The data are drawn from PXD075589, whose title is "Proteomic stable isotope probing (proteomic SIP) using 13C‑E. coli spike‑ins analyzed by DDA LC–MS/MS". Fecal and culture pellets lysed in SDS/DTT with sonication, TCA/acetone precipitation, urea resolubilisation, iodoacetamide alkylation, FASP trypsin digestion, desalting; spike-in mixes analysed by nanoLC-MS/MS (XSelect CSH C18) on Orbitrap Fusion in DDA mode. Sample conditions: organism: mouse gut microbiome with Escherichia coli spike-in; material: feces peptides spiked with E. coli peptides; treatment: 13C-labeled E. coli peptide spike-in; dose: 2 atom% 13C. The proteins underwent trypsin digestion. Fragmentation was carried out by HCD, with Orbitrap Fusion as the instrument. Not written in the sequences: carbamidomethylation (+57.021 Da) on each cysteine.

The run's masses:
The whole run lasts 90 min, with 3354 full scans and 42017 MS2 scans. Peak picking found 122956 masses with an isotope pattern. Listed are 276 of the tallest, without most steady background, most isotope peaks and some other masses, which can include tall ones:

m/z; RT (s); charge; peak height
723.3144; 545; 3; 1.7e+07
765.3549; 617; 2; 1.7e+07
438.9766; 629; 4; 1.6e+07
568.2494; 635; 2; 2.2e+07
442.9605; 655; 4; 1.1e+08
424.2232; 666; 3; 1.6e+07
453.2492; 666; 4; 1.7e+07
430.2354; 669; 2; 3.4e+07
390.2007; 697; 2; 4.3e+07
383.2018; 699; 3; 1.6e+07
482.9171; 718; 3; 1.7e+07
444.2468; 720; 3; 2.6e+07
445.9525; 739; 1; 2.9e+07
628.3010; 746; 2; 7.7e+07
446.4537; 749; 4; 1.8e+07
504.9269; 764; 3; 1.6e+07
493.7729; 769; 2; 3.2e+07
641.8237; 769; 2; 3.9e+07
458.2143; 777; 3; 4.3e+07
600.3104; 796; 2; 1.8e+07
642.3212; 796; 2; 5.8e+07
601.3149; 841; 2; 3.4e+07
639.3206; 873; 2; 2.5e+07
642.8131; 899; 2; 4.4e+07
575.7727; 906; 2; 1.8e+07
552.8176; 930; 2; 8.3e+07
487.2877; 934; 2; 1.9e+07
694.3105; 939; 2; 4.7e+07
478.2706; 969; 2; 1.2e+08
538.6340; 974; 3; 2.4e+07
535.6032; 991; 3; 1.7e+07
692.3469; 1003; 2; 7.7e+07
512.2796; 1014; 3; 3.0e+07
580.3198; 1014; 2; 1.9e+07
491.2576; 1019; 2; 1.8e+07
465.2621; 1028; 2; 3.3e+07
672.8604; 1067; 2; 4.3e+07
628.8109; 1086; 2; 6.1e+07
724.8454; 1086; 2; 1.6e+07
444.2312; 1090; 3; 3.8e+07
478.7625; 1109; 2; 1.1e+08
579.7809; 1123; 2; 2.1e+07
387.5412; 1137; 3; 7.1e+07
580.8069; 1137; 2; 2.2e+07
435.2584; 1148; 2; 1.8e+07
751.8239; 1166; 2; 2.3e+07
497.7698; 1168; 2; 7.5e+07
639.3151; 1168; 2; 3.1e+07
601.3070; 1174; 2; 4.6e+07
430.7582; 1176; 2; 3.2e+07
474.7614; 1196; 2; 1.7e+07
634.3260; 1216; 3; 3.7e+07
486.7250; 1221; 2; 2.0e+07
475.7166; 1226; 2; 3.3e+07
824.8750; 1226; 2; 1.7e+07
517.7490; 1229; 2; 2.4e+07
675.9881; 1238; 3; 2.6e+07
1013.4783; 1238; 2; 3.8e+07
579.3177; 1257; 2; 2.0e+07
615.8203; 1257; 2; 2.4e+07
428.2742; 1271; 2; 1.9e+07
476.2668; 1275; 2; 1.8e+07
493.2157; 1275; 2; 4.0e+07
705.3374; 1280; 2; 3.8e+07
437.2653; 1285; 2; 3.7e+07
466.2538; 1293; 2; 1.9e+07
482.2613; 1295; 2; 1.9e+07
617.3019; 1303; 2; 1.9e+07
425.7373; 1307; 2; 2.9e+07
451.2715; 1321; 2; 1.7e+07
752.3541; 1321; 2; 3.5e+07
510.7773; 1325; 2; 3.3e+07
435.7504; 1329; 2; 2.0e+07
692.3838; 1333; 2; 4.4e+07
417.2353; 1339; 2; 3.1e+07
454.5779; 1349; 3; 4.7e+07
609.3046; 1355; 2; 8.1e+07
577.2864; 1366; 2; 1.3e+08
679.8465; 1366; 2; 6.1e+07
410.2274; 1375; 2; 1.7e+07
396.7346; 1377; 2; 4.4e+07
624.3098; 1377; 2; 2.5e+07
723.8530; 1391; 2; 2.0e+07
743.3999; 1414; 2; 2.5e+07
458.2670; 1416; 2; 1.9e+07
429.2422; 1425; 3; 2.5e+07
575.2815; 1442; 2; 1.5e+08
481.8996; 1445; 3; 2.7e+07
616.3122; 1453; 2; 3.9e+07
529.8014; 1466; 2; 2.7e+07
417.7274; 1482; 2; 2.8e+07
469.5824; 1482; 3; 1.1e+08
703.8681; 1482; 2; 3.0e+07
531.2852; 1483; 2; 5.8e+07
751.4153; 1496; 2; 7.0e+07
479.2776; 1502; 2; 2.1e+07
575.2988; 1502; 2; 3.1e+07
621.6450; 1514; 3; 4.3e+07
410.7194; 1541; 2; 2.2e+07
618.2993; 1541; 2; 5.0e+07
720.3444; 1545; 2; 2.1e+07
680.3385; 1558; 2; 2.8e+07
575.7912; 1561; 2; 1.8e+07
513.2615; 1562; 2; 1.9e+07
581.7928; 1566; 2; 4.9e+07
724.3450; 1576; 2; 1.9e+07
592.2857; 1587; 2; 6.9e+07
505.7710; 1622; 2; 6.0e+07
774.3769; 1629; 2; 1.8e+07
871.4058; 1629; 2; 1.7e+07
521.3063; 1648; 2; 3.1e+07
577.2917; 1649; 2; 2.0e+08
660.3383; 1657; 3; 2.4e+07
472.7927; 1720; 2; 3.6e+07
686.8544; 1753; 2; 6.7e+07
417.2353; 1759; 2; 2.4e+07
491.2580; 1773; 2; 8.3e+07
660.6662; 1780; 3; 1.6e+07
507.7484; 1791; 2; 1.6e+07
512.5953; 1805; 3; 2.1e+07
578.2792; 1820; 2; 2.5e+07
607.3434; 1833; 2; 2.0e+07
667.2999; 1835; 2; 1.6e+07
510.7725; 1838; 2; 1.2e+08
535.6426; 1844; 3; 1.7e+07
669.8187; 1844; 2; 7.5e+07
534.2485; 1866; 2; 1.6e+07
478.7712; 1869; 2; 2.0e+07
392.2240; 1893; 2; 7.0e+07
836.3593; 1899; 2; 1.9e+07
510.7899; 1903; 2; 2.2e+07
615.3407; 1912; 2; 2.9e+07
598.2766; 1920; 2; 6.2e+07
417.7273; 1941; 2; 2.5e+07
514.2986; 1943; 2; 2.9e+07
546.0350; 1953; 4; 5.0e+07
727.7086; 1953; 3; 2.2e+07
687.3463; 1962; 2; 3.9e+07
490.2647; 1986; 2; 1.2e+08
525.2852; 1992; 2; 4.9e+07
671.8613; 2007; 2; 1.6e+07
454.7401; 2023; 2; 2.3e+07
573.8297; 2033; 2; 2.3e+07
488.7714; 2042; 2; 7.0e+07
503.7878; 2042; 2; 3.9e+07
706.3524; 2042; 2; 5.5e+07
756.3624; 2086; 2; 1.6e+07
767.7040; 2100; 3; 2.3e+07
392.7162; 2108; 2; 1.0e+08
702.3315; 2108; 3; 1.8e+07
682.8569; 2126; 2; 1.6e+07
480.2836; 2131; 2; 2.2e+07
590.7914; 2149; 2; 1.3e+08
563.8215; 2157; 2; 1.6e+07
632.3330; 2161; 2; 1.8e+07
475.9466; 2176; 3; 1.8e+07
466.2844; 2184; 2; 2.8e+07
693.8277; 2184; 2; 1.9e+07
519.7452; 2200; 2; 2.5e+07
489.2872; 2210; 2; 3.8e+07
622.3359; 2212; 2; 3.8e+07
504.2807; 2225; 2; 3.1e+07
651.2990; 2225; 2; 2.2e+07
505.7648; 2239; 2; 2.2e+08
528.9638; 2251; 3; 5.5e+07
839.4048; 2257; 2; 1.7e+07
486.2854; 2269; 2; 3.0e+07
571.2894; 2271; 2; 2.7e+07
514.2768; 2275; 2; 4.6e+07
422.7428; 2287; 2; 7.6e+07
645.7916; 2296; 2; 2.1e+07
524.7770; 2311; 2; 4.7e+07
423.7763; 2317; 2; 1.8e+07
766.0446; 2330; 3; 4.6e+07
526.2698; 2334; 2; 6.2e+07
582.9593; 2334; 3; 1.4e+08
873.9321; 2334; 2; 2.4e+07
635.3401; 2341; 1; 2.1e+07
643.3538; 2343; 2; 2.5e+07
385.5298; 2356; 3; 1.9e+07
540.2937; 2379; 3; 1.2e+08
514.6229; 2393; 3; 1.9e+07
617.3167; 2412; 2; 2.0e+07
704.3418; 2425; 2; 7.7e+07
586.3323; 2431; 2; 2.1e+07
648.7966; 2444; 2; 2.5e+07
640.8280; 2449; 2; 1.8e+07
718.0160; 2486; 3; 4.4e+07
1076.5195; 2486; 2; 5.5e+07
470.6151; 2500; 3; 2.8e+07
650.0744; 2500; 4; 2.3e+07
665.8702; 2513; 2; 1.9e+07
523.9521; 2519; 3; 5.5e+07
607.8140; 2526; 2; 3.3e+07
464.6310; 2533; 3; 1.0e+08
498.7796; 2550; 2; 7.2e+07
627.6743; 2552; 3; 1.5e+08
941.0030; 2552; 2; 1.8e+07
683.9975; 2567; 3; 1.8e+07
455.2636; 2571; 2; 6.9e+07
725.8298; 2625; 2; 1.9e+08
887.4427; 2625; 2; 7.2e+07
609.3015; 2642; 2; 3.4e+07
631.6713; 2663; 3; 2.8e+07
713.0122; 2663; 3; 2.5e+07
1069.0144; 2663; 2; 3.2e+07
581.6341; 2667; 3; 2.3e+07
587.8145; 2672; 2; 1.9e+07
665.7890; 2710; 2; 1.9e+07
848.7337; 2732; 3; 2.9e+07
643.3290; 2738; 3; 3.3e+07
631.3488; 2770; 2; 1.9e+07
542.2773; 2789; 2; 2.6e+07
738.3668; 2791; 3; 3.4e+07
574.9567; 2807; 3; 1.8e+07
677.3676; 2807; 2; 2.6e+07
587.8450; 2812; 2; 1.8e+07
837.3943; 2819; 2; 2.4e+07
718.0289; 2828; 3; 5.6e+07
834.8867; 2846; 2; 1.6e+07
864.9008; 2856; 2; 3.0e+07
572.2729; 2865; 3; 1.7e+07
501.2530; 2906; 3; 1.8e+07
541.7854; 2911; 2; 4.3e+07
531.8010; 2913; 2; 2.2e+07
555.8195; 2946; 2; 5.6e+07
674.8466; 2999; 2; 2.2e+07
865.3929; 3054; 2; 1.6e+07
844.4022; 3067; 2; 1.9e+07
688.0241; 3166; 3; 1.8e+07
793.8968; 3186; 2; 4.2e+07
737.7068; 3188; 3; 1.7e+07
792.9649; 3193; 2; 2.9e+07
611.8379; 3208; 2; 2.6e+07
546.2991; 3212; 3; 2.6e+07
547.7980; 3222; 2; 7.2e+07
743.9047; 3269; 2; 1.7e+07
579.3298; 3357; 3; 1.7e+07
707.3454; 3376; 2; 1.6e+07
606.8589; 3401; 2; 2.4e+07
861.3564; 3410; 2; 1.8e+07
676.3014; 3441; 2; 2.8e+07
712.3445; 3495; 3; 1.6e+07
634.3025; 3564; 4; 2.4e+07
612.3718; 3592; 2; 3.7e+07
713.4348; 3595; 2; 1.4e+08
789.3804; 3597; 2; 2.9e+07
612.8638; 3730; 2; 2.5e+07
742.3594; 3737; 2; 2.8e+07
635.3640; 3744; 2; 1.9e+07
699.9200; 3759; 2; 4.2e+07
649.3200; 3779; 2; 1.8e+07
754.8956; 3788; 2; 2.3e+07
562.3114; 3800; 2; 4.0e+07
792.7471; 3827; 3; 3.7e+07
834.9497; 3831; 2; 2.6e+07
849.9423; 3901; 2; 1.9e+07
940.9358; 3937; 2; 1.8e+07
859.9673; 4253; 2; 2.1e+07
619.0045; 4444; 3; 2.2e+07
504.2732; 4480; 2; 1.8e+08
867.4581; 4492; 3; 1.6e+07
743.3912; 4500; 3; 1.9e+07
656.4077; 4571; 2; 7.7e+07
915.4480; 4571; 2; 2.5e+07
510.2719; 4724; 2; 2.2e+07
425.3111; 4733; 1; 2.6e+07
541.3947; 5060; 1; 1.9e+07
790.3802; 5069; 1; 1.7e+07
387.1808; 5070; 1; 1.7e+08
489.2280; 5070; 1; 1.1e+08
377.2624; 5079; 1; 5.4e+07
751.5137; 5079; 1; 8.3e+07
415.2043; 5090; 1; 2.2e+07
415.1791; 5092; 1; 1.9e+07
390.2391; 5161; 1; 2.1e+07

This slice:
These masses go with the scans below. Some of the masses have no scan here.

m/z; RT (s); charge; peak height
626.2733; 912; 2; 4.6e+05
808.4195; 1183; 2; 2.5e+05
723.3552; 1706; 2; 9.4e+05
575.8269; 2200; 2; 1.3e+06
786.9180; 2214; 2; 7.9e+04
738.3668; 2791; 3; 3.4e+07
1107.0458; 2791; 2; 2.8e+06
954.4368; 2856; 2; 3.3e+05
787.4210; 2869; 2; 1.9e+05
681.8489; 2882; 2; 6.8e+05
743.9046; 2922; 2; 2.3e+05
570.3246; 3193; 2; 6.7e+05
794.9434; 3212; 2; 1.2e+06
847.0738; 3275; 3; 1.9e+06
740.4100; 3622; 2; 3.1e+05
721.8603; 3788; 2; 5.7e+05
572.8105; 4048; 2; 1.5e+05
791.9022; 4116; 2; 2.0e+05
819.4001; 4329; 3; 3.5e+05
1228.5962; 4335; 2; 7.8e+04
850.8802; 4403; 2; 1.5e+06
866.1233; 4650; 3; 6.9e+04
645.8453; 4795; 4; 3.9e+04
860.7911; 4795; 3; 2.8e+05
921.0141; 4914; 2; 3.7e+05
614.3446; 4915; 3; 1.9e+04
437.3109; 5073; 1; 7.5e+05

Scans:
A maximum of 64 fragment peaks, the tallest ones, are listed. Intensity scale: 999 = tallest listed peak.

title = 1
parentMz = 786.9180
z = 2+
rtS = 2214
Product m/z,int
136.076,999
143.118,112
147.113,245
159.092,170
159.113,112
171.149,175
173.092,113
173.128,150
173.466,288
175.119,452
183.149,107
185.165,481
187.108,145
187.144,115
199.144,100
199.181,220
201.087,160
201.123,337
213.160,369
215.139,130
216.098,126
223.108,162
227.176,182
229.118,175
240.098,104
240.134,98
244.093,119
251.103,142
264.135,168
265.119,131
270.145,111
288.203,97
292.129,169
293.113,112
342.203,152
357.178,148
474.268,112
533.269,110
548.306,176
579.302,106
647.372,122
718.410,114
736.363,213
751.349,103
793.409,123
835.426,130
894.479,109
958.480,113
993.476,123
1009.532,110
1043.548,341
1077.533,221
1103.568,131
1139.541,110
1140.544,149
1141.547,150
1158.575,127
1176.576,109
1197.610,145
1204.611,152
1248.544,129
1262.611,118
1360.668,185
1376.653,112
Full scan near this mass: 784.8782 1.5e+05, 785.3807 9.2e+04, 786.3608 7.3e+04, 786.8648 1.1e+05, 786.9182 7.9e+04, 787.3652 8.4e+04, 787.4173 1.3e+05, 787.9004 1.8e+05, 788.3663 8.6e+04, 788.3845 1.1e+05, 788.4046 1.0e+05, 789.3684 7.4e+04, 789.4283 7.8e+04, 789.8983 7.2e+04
Peaks accounted for: [(136.076, "Y immonium"), (147.113, "y1"), (185.165, "a2"), (213.160, "b2"), (548.306, "y6"), (647.372, "y7"), (718.410, "y8"), (1009.532, "y10"), (1197.610, "y12"), (1360.668, "y13")]
ID: IVYSTYQAVSGSGIK (0.99)

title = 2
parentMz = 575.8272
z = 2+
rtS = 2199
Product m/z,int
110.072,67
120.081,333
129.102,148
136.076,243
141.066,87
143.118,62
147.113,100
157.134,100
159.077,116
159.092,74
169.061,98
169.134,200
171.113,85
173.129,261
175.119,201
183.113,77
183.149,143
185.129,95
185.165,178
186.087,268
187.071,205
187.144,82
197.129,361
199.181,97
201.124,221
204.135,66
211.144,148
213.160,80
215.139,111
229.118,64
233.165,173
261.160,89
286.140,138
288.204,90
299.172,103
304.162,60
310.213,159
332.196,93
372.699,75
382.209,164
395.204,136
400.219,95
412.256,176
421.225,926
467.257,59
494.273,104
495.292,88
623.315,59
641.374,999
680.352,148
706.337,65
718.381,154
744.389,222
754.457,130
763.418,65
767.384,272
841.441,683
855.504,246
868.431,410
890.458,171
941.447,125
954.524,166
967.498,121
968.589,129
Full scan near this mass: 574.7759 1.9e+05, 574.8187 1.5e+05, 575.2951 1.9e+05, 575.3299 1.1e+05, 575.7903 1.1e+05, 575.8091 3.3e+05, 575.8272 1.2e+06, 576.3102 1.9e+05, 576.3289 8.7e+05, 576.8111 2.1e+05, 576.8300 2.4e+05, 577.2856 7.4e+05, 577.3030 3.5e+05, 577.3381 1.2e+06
Peaks accounted for: [(169.134, "a2"), (175.119, "y1"), (197.129, "b2"), (304.162, "y2"), (310.213, "b3"), (372.699, "y6++"), (421.225, "y7++"), (744.389, "y6"), (841.441, "y7"), (954.524, "y8")]
ID: VPLPPLTEER (0.75)

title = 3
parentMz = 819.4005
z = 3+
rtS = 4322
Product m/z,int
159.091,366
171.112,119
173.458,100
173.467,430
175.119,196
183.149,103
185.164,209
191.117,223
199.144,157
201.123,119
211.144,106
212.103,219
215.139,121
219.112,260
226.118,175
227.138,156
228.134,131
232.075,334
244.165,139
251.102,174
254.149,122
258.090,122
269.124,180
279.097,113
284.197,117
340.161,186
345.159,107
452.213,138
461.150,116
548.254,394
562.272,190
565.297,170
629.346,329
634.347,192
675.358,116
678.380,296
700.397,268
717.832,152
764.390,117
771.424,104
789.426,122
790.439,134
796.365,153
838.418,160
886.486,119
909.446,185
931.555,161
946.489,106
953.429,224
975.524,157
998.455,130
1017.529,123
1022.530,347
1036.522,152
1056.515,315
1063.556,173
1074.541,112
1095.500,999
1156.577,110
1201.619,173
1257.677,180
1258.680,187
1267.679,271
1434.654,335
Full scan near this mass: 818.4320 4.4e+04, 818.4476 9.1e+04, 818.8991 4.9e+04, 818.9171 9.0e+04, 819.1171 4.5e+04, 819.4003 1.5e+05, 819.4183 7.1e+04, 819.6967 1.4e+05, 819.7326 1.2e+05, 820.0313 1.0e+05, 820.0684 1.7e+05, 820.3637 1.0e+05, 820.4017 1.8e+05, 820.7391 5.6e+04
Peaks accounted for: [(159.091, "W immonium"), (175.119, "y1"), (226.118, "internal PAG"), (232.075, "b2"), (269.124, "internal PNG"), (340.161, "internal PNGA"), (345.159, "b3"), (452.213, "internal PPAGE"), (548.254, "y9++"), (562.272, "y5"), (565.297, "internal PPAGEI"), (675.358, "y6"), (717.832, "y13++"), (796.365, "b8"), (838.418, "y7"), (909.446, "b9"), (998.455, "y8"), (1022.530, "b10"), (1056.515, "y20++"), (1095.500, "y9"), (1434.654, "y13")]
ID: ACLPPAGEILPNGAPCYISGWGR (0.99)

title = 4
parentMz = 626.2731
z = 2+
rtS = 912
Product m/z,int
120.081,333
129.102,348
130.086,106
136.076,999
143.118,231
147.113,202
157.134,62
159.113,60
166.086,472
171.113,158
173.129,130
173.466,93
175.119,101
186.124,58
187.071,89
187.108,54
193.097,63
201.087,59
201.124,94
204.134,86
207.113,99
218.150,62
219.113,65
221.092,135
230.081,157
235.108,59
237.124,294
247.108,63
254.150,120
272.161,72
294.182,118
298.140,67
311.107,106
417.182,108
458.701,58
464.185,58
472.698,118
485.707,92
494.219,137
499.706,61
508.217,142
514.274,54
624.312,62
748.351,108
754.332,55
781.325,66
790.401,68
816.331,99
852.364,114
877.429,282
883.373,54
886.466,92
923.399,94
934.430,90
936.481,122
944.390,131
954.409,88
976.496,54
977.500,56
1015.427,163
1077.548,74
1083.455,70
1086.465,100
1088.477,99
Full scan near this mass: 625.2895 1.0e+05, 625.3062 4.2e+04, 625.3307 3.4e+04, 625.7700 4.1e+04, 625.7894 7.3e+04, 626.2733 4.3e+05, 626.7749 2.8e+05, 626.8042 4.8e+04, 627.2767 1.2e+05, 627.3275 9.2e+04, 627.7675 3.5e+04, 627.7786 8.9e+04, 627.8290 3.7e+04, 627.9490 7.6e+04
Peaks accounted for: [(120.081, "F immonium"), (136.076, "Y immonium"), (166.086, "y1"), (193.097, "a2"), (219.113, "y2-H2O"), (221.092, "b2"), (237.124, "y2"), (472.698, "b8++"), (499.706, "b9-NH3++"), (508.217, "b9++"), (816.331, "b7"), (944.390, "b8"), (1015.427, "b9"), (1086.465, "b10"), (1088.477, "y10")]
ID: YGENSHQQAAF (0.99)

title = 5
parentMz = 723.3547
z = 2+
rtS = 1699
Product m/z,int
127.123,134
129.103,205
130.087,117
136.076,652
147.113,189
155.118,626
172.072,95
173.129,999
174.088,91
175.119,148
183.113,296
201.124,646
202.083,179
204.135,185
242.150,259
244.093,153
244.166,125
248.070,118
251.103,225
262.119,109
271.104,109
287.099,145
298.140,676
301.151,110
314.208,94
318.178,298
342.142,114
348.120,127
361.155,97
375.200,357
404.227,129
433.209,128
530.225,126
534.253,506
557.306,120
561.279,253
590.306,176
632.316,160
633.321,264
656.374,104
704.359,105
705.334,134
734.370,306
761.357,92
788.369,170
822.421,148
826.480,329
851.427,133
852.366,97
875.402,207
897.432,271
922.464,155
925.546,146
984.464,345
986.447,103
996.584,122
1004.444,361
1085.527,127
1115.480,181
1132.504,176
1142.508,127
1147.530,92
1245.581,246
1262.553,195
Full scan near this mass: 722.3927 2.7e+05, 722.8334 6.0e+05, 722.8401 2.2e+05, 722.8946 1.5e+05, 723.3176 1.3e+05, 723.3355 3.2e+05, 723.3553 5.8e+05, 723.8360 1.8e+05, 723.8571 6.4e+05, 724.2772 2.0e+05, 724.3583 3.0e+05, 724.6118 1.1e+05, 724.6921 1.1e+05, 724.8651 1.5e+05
Peaks accounted for: [(129.103, "y1-H2O"), (130.087, "y1-NH3"), (147.113, "y1"), (173.129, "a2"), (183.113, "b2-H2O"), (201.124, "b2"), (204.135, "y2"), (301.151, "y3-NH3"), (314.208, "b3"), (318.178, "y3"), (375.200, "y4"), (561.279, "y5"), (632.316, "y6"), (761.357, "y7"), (875.402, "y8"), (1004.444, "y9"), (1115.480, "y10-NH3"), (1132.504, "y10"), (1245.581, "y11")]
ID: TVLQENEAWGNGK (0.99)

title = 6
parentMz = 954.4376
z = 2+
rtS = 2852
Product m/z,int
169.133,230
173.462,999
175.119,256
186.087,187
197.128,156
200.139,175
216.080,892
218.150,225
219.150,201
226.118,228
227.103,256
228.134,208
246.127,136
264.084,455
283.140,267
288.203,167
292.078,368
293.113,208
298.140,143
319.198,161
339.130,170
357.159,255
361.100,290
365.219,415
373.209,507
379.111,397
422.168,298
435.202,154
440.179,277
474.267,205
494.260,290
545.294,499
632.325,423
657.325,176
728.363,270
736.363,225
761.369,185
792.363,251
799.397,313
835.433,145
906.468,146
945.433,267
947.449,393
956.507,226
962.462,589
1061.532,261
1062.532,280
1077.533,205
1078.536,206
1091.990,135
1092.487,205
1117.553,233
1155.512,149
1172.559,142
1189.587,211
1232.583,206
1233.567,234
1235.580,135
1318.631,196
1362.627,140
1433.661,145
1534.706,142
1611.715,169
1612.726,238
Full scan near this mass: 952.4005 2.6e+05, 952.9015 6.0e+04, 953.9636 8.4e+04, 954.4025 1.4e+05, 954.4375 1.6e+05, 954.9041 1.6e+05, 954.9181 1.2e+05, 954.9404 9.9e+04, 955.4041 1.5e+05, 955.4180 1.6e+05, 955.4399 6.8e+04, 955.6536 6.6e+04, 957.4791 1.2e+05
Peaks accounted for: [(186.087, "b2"), (200.139, "y2-H2O"), (218.150, "y2"), (365.219, "y3"), (422.168, "internal YEF-H2O"), (440.179, "internal YEF"), (494.260, "y4"), (657.325, "y5"), (728.363, "y6"), (799.397, "y7"), (945.433, "p-H2O++"), (962.462, "y8"), (1061.532, "y9"), (1062.532, "y9 isotope"), (1172.559, "y10-NH3"), (1189.587, "y10"), (1318.631, "y11"), (1433.661, "y12"), (1534.706, "y13")]
ID: QGSTTDEQVYAAYEFAK (0.99)

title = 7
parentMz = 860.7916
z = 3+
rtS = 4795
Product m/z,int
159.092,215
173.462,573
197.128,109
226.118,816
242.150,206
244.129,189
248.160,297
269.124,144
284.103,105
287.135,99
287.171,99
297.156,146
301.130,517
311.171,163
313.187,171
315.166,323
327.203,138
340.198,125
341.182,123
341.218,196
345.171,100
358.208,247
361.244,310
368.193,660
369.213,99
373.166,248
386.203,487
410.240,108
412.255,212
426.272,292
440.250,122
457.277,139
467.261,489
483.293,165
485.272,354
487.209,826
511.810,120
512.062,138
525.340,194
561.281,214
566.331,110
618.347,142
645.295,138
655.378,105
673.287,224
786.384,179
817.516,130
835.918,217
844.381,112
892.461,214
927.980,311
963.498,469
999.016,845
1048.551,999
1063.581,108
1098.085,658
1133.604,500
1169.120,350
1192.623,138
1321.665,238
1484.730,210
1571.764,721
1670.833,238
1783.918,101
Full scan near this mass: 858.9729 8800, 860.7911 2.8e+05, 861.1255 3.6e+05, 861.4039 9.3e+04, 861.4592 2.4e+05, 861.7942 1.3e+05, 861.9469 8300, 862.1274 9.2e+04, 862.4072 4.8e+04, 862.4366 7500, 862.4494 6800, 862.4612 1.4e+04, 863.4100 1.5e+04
Peaks accounted for: [(226.118, "b3-H2O"), (242.150, "internal VAA"), (244.129, "b3"), (248.160, "y2"), (287.171, "a4"), (297.156, "b4-H2O"), (313.187, "internal VAAA"), (315.166, "b4"), (327.203, "internal AAAL"), (341.218, "internal VAAV"), (358.208, "a5"), (361.244, "y3"), (368.193, "b5-H2O"), (386.203, "b5"), (457.277, "a6"), (467.261, "b6-H2O"), (485.272, "b6"), (566.331, "b7-H2O"), (655.378, "b8"), (786.384, "y13++"), (817.516, "y7"), (835.918, "y14++"), (892.461, "y15++"), (927.980, "y16++"), (963.498, "y17++"), (999.016, "y18++"), (1048.551, "y19++"), (1063.581, "y9"), (1098.085, "y20++"), (1133.604, "y21++"), (1169.120, "y22++"), (1192.623, "y10"), (1321.665, "y11"), (1484.730, "y12"), (1571.764, "y13"), (1670.833, "y14"), (1783.918, "y15")]
ID: GSVAAVVAAALVSYEEMDKNTILTK (0.99)

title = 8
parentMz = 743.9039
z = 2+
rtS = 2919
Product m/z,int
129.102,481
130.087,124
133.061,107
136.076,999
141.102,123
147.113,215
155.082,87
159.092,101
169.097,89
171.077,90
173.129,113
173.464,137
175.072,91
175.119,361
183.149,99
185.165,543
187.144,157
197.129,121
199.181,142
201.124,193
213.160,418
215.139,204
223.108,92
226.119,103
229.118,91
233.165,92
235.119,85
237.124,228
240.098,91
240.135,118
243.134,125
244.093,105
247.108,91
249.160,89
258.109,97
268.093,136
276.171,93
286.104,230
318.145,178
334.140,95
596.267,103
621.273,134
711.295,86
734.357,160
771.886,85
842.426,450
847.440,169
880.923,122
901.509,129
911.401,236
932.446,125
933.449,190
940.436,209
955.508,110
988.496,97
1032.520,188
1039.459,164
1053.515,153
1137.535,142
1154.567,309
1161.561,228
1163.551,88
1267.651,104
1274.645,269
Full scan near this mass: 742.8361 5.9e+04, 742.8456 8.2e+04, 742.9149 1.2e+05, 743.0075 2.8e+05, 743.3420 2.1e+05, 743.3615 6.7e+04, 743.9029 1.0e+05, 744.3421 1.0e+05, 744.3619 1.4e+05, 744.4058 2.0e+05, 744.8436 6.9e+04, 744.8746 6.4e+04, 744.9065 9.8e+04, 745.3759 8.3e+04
Peaks accounted for: [(129.102, "y1-H2O"), (130.087, "y1-NH3"), (147.113, "y1"), (185.165, "a2"), (213.160, "b2"), (621.273, "y5"), (734.357, "y6"), (847.440, "y7"), (1032.520, "y9"), (1161.561, "y10"), (1274.645, "y11")]
ID: VIIENALLTDEEK (0.99)

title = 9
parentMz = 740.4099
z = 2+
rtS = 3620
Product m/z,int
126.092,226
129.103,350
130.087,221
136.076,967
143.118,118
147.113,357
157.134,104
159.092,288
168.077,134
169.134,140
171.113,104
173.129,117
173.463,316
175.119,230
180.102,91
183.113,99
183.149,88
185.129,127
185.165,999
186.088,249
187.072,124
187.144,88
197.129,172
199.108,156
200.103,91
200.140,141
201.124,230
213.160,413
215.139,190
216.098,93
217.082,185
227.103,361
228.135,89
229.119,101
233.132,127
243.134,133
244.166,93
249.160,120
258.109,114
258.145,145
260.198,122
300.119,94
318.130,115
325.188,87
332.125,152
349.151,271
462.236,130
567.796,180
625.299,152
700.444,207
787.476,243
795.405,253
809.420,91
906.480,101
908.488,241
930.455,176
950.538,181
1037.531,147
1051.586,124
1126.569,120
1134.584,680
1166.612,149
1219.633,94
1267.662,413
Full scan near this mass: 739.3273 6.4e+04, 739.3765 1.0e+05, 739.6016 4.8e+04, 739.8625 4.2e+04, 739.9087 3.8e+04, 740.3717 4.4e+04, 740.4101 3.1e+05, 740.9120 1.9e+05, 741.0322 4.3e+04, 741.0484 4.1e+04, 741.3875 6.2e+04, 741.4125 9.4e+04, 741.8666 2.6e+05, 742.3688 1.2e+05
Peaks accounted for: [(129.103, "y1-H2O"), (130.087, "y1-NH3"), (136.076, "Y immonium"), (147.113, "y1"), (185.165, "a2"), (213.160, "b2"), (260.198, "y2"), (300.119, "internal TDT-H2O"), (318.130, "internal TDT"), (700.444, "y6"), (787.476, "y7"), (950.538, "y8"), (1051.586, "y9"), (1166.612, "y10"), (1267.662, "y11")]
ID: LVTDTYSPVMLIK (0.99)

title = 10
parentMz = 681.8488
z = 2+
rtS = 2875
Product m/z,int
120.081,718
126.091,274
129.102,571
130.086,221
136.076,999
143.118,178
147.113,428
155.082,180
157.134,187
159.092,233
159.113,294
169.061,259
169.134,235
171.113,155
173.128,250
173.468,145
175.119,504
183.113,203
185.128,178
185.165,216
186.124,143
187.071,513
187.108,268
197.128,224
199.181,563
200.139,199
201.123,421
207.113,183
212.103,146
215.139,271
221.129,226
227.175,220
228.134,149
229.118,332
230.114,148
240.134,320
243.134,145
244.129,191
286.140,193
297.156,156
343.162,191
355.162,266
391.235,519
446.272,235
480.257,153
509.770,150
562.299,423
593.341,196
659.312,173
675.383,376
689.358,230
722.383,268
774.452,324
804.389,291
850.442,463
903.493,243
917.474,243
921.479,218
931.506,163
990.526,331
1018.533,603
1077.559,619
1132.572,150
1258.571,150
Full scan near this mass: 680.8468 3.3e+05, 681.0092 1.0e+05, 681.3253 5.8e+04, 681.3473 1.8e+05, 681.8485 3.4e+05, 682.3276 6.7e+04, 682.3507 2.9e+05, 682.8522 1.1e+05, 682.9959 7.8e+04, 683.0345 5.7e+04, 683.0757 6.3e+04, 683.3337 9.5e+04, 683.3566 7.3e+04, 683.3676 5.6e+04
Peaks accounted for: [(120.081, "F immonium"), (129.102, "y1-H2O"), (130.086, "y1-NH3"), (147.113, "y1"), (169.061, "b2-H2O"), (187.071, "b2"), (244.129, "internal GVS"), (286.140, "b3"), (355.162, "b4-H2O"), (391.235, "y3"), (562.299, "y5"), (675.383, "y6"), (774.452, "y7"), (903.493, "y8"), (990.526, "y9"), (1077.559, "y10")]
ID: EGVSSEVLGNPFK (0.99)

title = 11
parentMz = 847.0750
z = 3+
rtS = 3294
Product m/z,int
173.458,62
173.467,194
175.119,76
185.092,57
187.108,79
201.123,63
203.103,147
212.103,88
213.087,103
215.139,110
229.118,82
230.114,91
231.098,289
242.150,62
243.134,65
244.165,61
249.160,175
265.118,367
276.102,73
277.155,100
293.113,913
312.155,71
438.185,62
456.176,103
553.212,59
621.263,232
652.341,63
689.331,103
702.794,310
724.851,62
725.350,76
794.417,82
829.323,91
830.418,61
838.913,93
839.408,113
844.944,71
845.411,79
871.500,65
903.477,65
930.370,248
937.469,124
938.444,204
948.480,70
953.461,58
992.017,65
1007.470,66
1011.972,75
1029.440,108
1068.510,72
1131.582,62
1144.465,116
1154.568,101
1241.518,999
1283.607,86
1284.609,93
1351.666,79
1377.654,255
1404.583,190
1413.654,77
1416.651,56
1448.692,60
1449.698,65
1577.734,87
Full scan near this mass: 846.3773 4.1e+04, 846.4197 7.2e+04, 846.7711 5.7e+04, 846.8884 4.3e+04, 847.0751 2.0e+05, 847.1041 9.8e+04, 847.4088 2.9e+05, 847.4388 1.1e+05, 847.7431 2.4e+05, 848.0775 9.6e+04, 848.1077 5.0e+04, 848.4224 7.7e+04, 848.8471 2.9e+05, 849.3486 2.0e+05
Peaks accounted for: [(203.103, "a2"), (213.087, "b2-H2O"), (231.098, "b2"), (689.331, "y12++"), (724.851, "y13++"), (725.350, "y13++ isotope"), (838.913, "y15++"), (839.408, "y15++ isotope"), (845.411, "b8-H2O"), (1007.470, "y8"), (1377.654, "y12"), (1448.692, "y13"), (1449.698, "y13 isotope"), (1577.734, "y14")]
ID: TEIGAYEVVEAPTTAAYNHFNNK (0.90)

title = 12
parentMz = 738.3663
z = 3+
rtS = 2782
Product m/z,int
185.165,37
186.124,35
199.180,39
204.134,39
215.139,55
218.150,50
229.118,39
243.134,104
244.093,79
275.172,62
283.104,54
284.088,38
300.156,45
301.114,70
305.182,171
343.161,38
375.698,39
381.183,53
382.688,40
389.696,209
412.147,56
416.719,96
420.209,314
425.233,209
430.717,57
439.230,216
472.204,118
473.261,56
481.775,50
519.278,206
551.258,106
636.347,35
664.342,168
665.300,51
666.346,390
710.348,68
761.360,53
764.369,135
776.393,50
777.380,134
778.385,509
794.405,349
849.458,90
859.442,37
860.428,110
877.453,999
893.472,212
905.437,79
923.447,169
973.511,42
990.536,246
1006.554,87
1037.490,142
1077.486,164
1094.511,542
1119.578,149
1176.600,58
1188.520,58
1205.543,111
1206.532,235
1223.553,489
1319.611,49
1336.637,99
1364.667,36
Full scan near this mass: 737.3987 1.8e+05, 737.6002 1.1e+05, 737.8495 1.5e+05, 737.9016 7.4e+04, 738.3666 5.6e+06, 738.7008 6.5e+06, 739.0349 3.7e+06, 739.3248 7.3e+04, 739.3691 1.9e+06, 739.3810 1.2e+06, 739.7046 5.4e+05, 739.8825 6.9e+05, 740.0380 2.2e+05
Peaks accounted for: [(215.139, "internal LE-CO"), (218.150, "y2"), (243.134, "internal LE"), (244.093, "internal NE"), (283.104, "internal EGN-H2O"), (300.156, "b3"), (301.114, "internal EGN"), (305.182, "y3"), (381.183, "b7-NH3++"), (389.696, "b7++"), (420.209, "y4"), (430.717, "b8-NH3++"), (439.230, "b8++"), (519.278, "y5"), (551.258, "b5"), (636.347, "a6"), (664.342, "b6"), (666.346, "y6"), (710.348, "b13++"), (761.360, "b7-NH3"), (776.393, "y7-H2O"), (777.380, "y7-NH3"), (778.385, "b7"), (794.405, "y7"), (849.458, "a8"), (859.442, "b8-H2O"), (860.428, "b8-NH3"), (877.453, "b8"), (905.437, "y8-H2O"), (923.447, "y8"), (973.511, "b9-NH3"), (990.536, "b9"), (1037.490, "y9"), (1077.486, "y10-NH3"), (1094.511, "y10"), (1119.578, "b10"), (1176.600, "b11"), (1205.543, "y11-H2O"), (1206.532, "y11-NH3"), (1223.553, "y11"), (1319.611, "y12-NH3"), (1336.637, "y12")]
ID: LGEHNINVLEGNEQFVDSAK (0.99)

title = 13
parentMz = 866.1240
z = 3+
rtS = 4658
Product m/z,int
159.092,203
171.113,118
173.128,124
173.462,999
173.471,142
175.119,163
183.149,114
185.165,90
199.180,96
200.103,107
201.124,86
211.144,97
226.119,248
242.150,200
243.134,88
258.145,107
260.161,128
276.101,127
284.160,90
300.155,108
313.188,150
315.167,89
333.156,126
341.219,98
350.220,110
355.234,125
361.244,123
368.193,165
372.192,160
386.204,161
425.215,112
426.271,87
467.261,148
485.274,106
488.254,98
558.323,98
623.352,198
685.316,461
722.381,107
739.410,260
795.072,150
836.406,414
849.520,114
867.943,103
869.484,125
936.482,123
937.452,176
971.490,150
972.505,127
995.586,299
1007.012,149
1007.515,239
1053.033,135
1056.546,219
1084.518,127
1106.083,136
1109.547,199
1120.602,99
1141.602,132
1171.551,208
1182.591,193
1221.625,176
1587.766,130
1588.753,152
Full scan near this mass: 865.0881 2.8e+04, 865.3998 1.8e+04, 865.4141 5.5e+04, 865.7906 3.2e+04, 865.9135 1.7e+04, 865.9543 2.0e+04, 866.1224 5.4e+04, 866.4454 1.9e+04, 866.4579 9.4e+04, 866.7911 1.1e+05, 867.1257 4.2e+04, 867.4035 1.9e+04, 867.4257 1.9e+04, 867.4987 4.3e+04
Compared with scan 7, this peptide measures about 16.00 Da heavier. Recurring here: that scan's b4, b5, b6 and y3. Moved by the same mass, divided by the ion's charge: scan 7's y13 to 1587.766, y17++ to 971.490, y18++ to 1007.012, y19++ to 1056.546, y20++ to 1106.083.
Peaks accounted for: [(226.119, "b3-H2O"), (242.150, "internal VAA"), (258.145, "internal SVA"), (313.188, "internal VAAA"), (315.167, "b4"), (341.219, "internal VAAV"), (355.234, "internal AALV"), (361.244, "y3"), (368.193, "b5-H2O"), (386.204, "b5"), (467.261, "b6-H2O"), (485.274, "b6"), (971.490, "y17++"), (1007.012, "y18++"), (1007.515, "y18++ isotope"), (1056.546, "y19++"), (1106.083, "y20++"), (1109.547, "b22-H2O++"), (1141.602, "y21++"), (1587.766, "y13")]
ID: GSVAAVVAAALVSYEEM(+15.99)DKNTILTK (0.90)

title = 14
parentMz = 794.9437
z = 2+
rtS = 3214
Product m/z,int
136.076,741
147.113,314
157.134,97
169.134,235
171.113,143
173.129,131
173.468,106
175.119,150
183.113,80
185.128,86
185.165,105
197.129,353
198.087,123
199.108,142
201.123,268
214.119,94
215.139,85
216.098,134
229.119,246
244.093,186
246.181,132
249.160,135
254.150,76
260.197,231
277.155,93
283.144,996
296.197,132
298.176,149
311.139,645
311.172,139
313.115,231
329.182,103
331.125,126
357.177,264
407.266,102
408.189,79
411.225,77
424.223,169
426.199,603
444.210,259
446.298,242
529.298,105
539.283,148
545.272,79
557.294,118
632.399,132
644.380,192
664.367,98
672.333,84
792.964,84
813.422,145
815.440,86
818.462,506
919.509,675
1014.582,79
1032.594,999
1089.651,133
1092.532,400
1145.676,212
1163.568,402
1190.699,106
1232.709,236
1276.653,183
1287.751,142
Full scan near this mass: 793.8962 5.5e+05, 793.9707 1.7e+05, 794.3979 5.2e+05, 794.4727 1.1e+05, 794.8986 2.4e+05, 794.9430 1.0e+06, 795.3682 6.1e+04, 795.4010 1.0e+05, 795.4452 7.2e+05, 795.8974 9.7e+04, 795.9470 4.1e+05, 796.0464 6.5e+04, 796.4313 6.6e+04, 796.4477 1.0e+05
Peaks accounted for: none made
ID: no peptide assigned

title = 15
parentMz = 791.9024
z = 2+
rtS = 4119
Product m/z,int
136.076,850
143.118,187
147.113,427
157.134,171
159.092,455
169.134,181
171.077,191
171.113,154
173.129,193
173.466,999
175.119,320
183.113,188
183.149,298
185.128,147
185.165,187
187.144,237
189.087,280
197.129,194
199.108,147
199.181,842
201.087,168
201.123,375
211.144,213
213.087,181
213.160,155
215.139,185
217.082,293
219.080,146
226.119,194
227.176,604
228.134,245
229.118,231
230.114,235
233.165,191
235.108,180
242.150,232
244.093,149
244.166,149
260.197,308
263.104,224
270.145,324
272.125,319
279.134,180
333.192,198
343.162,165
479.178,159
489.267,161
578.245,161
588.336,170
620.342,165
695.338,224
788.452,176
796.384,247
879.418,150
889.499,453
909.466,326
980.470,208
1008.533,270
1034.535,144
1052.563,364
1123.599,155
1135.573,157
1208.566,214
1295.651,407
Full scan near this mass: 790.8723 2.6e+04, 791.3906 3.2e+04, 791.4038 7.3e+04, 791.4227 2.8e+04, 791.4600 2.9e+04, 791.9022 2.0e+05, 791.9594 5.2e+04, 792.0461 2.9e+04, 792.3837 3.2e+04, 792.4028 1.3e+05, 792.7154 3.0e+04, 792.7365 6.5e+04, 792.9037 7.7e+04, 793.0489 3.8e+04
Peaks accounted for: [(136.076, "Y immonium"), (147.113, "y1"), (171.077, "b2-H2O"), (189.087, "b2"), (244.093, "internal GDA"), (260.197, "y2"), (270.145, "b3-H2O"), (272.125, "internal VGD"), (343.162, "internal NDL"), (489.267, "y4"), (588.336, "y5"), (788.452, "y7"), (889.499, "y8"), (1052.563, "y9"), (1123.599, "y10"), (1295.651, "y12")]
ID: STVGDAYTSIVNDLK (0.99)

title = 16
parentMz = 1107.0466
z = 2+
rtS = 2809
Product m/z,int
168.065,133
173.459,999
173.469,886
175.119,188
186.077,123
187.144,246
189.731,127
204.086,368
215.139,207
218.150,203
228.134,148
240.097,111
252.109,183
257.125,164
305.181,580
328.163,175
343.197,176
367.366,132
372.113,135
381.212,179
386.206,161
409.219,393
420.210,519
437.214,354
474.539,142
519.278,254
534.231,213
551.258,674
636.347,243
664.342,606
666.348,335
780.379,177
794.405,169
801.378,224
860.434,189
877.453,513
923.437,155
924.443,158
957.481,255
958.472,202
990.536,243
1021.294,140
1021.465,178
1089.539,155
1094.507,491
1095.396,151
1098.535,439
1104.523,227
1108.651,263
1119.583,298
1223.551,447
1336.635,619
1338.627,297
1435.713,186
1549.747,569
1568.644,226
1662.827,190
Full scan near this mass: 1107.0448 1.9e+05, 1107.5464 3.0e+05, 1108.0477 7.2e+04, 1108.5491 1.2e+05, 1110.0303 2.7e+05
Same neutral mass as scan 12, in a different charge state and at about the same time. Recurring here: scan 12's y4, y5, y6, y7, y8, y10, y11 and y12.
Peaks accounted for: [(218.150, "y2"), (228.134, "internal NI"), (252.109, "internal HN"), (305.181, "y3"), (409.219, "a4"), (420.210, "y4"), (437.214, "b4"), (519.278, "y5"), (534.231, "b5-NH3"), (551.258, "b5"), (636.347, "a6"), (664.342, "b6"), (666.348, "y6"), (794.405, "y7"), (860.434, "b8-NH3"), (877.453, "b8"), (923.437, "y8"), (924.443, "y8 isotope"), (957.481, "y17++"), (990.536, "b9"), (1094.507, "y10"), (1098.535, "p-NH3++"), (1119.583, "b10"), (1223.551, "y11"), (1336.635, "y12"), (1435.713, "y13"), (1549.747, "y14"), (1662.827, "y15")]
ID: LGEHNINVLEGNEQFVDSAK (0.99)

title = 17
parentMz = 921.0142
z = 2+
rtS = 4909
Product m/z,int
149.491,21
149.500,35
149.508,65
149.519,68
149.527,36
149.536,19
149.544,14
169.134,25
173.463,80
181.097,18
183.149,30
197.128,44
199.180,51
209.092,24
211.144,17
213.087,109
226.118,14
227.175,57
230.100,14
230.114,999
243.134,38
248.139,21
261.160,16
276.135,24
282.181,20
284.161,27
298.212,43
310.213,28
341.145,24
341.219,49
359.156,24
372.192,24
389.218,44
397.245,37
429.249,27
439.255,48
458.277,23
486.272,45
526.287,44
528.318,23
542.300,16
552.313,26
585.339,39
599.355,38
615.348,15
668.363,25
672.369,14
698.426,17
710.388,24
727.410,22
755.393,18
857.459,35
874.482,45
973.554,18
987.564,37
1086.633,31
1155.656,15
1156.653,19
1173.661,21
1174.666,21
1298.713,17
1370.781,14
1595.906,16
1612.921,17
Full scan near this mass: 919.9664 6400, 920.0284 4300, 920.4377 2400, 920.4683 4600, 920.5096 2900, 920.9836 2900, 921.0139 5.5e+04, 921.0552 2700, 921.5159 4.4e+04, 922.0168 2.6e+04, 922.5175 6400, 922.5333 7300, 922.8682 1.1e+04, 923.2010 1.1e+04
Peaks accounted for: [(169.134, "internal PV-CO"), (197.128, "internal PV"), (199.180, "internal LL-CO"), (213.087, "y2-NH3"), (226.118, "internal GPA"), (227.175, "internal LL"), (230.114, "y2"), (243.134, "internal LE"), (248.139, "a2"), (261.160, "internal FL"), (276.135, "b2"), (284.161, "internal VSP"), (310.213, "internal PVL"), (341.145, "y3-H2O"), (359.156, "y3"), (372.192, "b3-NH3"), (389.218, "b3"), (397.245, "internal LVSP"), (429.249, "internal PAFL"), (439.255, "internal PVLE"), (528.318, "internal PAFLV"), (542.300, "b5-NH3"), (615.348, "internal PAFLVS"), (668.363, "y6"), (710.388, "b7-NH3"), (727.410, "b7"), (755.393, "y7"), (857.459, "b8-NH3"), (874.482, "b8"), (987.564, "b9"), (1086.633, "b10"), (1155.656, "b11-H2O"), (1156.653, "b11-H2O isotope"), (1173.661, "b11"), (1174.666, "b11 isotope")]
ID: QFLLGPAFLVSPVLEPN (0.99)

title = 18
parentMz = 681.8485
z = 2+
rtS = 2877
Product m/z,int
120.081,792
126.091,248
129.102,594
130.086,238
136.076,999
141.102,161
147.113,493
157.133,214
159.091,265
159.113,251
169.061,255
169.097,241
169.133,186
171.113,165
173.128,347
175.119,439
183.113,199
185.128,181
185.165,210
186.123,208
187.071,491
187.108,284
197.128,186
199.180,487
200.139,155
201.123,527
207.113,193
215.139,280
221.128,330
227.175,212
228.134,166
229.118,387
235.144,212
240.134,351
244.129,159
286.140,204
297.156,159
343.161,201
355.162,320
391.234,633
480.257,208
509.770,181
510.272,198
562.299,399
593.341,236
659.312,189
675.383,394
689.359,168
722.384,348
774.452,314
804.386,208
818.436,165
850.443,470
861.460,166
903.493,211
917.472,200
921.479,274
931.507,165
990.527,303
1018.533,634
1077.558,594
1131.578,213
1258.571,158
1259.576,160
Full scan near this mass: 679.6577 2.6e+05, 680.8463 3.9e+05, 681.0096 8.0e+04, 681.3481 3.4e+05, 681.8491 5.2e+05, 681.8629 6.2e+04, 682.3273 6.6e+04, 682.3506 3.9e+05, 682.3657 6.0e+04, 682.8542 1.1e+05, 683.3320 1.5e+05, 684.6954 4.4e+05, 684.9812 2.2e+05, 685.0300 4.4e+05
The same precursor as scan 10 and at about the same time. Shared peaks include scan 10's y1, y3, y5, y6, y7, y8, y9 and y10.
Peaks accounted for: [(120.081, "F immonium"), (129.102, "y1-H2O"), (130.086, "y1-NH3"), (147.113, "y1"), (169.061, "b2-H2O"), (187.071, "b2"), (244.129, "internal GVS"), (286.140, "b3"), (355.162, "b4-H2O"), (391.234, "y3"), (562.299, "y5"), (675.383, "y6"), (774.452, "y7"), (903.493, "y8"), (990.527, "y9"), (1077.558, "y10")]
ID: EGVSSEVLGNPFK (0.99)

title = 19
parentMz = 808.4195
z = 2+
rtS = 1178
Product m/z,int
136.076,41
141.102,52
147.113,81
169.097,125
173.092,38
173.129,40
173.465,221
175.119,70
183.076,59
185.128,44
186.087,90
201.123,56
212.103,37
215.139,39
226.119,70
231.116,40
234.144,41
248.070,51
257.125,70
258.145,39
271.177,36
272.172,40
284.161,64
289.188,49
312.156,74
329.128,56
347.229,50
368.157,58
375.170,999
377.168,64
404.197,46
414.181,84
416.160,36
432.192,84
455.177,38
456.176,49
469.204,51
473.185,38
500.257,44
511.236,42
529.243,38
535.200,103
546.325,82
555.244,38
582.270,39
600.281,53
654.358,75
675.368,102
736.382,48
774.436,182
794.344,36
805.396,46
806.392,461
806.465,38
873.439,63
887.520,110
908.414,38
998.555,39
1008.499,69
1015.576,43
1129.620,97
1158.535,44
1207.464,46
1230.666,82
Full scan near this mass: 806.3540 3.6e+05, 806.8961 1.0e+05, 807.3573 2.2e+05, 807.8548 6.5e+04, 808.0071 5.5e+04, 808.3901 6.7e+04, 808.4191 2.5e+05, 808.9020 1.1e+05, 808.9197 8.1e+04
Peaks accounted for: [(147.113, "y1"), (173.092, "a2"), (183.076, "b2-H2O"), (257.125, "internal AGQ"), (347.229, "y3"), (368.157, "b4-H2O"), (469.204, "b5-H2O"), (546.325, "y5"), (675.368, "y6"), (774.436, "y7"), (887.520, "y8"), (998.555, "y9-NH3"), (1015.576, "y9"), (1129.620, "y10"), (1230.666, "y11")]
ID: EAGQTNQIVEAQTVK (0.99)

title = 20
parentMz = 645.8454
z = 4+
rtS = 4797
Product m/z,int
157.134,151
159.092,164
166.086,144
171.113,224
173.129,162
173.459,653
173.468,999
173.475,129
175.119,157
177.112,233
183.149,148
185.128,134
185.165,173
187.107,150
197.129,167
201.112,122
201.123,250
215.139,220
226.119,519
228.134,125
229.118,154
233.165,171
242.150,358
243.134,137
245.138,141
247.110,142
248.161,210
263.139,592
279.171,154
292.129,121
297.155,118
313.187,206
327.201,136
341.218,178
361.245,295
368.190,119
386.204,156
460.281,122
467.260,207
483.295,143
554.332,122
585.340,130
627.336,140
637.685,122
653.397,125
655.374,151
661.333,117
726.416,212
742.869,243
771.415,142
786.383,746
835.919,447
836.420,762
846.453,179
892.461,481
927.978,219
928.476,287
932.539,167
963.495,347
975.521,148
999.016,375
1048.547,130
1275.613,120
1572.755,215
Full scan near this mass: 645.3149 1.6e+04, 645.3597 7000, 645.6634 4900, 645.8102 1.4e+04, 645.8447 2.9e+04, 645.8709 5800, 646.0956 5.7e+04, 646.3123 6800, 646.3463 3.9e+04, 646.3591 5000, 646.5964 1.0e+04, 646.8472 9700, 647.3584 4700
The same neutral mass as scan 7, at another charge and at about the same time. Recurring here: that scan's y3, y13++, y14++, y15++, y16++, y17++, y18++ and y19++.
Peaks accounted for: [(226.119, "b3-H2O"), (242.150, "internal VAA"), (248.161, "y2"), (297.155, "b4-H2O"), (313.187, "internal VAAA"), (327.201, "internal AAAL"), (341.218, "internal VAAV"), (361.245, "y3"), (368.190, "b5-H2O"), (386.204, "b5"), (467.260, "b6-H2O"), (655.374, "b8"), (661.333, "y11++"), (726.416, "b9"), (742.869, "y12++"), (786.383, "y13++"), (835.919, "y14++"), (836.420, "y14++ isotope"), (892.461, "y15++"), (927.978, "y16++"), (928.476, "y16++ isotope"), (932.539, "y8"), (963.495, "y17++"), (999.016, "y18++"), (1048.547, "y19++")]
ID: GSVAAVVAAALVSYEEMDKNTILTK (0.99)

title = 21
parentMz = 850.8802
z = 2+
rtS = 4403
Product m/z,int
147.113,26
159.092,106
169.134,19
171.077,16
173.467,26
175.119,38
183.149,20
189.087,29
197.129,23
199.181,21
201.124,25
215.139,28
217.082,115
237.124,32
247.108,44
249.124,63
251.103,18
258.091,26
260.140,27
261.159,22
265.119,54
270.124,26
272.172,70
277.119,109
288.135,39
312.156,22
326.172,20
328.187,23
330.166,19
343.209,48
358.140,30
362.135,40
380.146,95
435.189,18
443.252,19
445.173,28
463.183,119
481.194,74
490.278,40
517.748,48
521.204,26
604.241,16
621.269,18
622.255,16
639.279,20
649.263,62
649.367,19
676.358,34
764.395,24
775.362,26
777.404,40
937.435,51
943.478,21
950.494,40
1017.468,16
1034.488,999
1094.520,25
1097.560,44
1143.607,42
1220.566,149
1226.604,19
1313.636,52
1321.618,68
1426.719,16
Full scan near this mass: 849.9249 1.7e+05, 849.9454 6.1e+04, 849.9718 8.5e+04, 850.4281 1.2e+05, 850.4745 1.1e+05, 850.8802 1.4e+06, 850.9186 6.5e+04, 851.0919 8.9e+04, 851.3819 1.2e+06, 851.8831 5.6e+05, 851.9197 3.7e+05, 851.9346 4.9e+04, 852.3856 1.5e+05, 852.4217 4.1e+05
Peaks accounted for: [(159.092, "W immonium"), (175.119, "y1"), (189.087, "a2"), (217.082, "b2"), (237.124, "internal YT-CO"), (247.108, "internal YT-H2O"), (258.091, "internal PC"), (260.140, "internal TW-CO"), (265.119, "internal YT"), (270.124, "internal TW-H2O"), (272.172, "y2"), (288.135, "internal TW"), (343.209, "y3"), (362.135, "b3-H2O"), (380.146, "b3"), (463.183, "b4-H2O"), (481.194, "b4"), (490.278, "y4"), (517.748, "y8++"), (649.263, "b5-H2O"), (676.358, "y5"), (777.404, "y6"), (937.435, "y7"), (1017.468, "y8-NH3"), (1034.488, "y8"), (1220.566, "y9"), (1321.618, "y10")]
ID: TDYTWPCTWFAPR (0.99)

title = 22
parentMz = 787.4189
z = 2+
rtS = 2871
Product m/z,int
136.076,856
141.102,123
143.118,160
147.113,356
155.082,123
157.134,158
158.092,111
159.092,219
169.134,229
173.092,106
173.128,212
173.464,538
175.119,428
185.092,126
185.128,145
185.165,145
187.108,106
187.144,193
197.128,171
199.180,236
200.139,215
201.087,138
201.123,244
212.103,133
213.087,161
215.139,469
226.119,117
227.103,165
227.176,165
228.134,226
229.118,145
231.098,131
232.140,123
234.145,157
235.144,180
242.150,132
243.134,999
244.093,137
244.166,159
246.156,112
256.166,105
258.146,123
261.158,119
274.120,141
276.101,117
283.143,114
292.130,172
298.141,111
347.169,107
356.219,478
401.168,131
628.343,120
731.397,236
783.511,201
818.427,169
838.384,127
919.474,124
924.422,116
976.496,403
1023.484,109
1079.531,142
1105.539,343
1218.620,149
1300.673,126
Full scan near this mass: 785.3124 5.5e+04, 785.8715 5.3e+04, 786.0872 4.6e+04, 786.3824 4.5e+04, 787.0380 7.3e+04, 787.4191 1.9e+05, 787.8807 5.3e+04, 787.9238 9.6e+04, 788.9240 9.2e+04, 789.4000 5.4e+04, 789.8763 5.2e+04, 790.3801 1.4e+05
Peaks accounted for: [(147.113, "y1"), (215.139, "a2"), (234.145, "y2"), (243.134, "b2"), (356.219, "b3"), (401.168, "internal SPES"), (731.397, "y7"), (818.427, "y8"), (919.474, "y9"), (976.496, "y10"), (1105.539, "y11"), (1218.620, "y12")]
ID: IELLEGTSPESAISK (0.99)

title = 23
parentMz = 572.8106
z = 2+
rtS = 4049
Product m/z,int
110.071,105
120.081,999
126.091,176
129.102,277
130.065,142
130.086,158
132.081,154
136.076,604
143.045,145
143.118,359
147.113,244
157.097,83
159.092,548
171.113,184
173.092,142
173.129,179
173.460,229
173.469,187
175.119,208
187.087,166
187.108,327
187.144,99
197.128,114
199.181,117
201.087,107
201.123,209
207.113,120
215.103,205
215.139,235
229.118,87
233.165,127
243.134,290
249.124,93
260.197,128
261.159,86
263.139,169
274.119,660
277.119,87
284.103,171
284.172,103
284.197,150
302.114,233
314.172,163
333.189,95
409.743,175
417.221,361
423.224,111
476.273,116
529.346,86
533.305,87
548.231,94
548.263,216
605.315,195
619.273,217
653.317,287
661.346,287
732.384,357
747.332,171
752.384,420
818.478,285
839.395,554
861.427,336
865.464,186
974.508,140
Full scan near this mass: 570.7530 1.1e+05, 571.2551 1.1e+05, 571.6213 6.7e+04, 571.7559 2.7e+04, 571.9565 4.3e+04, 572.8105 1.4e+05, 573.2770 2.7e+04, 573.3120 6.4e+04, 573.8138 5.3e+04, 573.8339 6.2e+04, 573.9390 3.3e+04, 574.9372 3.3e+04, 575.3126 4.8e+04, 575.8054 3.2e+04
Peaks accounted for: [(143.118, "a2"), (171.113, "b2"), (175.119, "y1"), (284.197, "b3"), (417.221, "y4"), (548.263, "y5"), (661.346, "y6"), (732.384, "y7"), (861.427, "y8"), (974.508, "y9")]
ID: GILEALMGNAR (0.99)

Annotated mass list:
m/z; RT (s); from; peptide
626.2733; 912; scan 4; YGENSHQQAAF
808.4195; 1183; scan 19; EAGQTNQIVEAQTVK
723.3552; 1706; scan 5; TVLQENEAWGNGK
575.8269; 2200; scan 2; VPLPPLTEER (uncertain)
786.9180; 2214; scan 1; IVYSTYQAVSGSGIK
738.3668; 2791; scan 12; LGEHNINVLEGNEQFVDSAK
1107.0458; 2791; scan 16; LGEHNINVLEGNEQFVDSAK
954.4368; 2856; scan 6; QGSTTDEQVYAAYEFAK
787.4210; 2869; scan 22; IELLEGTSPESAISK
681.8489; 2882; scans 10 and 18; EGVSSEVLGNPFK
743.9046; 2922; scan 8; VIIENALLTDEEK
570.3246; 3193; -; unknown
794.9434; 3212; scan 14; unknown
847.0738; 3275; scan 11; TEIGAYEVVEAPTTAAYNHFNNK
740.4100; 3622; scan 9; LVTDTYSPVMLIK
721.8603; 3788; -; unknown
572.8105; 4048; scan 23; GILEALMGNAR
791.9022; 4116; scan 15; STVGDAYTSIVNDLK
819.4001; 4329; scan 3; ACLPPAGEILPNGAPCYISGWGR
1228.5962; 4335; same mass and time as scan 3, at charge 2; ACLPPAGEILPNGAPCYISGWGR
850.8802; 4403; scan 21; TDYTWPCTWFAPR
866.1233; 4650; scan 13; GSVAAVVAAALVSYEEM(+15.99)DKNTILTK
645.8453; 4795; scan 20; GSVAAVVAAALVSYEEMDKNTILTK
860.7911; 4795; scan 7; GSVAAVVAAALVSYEEMDKNTILTK
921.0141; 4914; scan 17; QFLLGPAFLVSPVLEPN
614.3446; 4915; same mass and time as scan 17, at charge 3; QFLLGPAFLVSPVLEPN
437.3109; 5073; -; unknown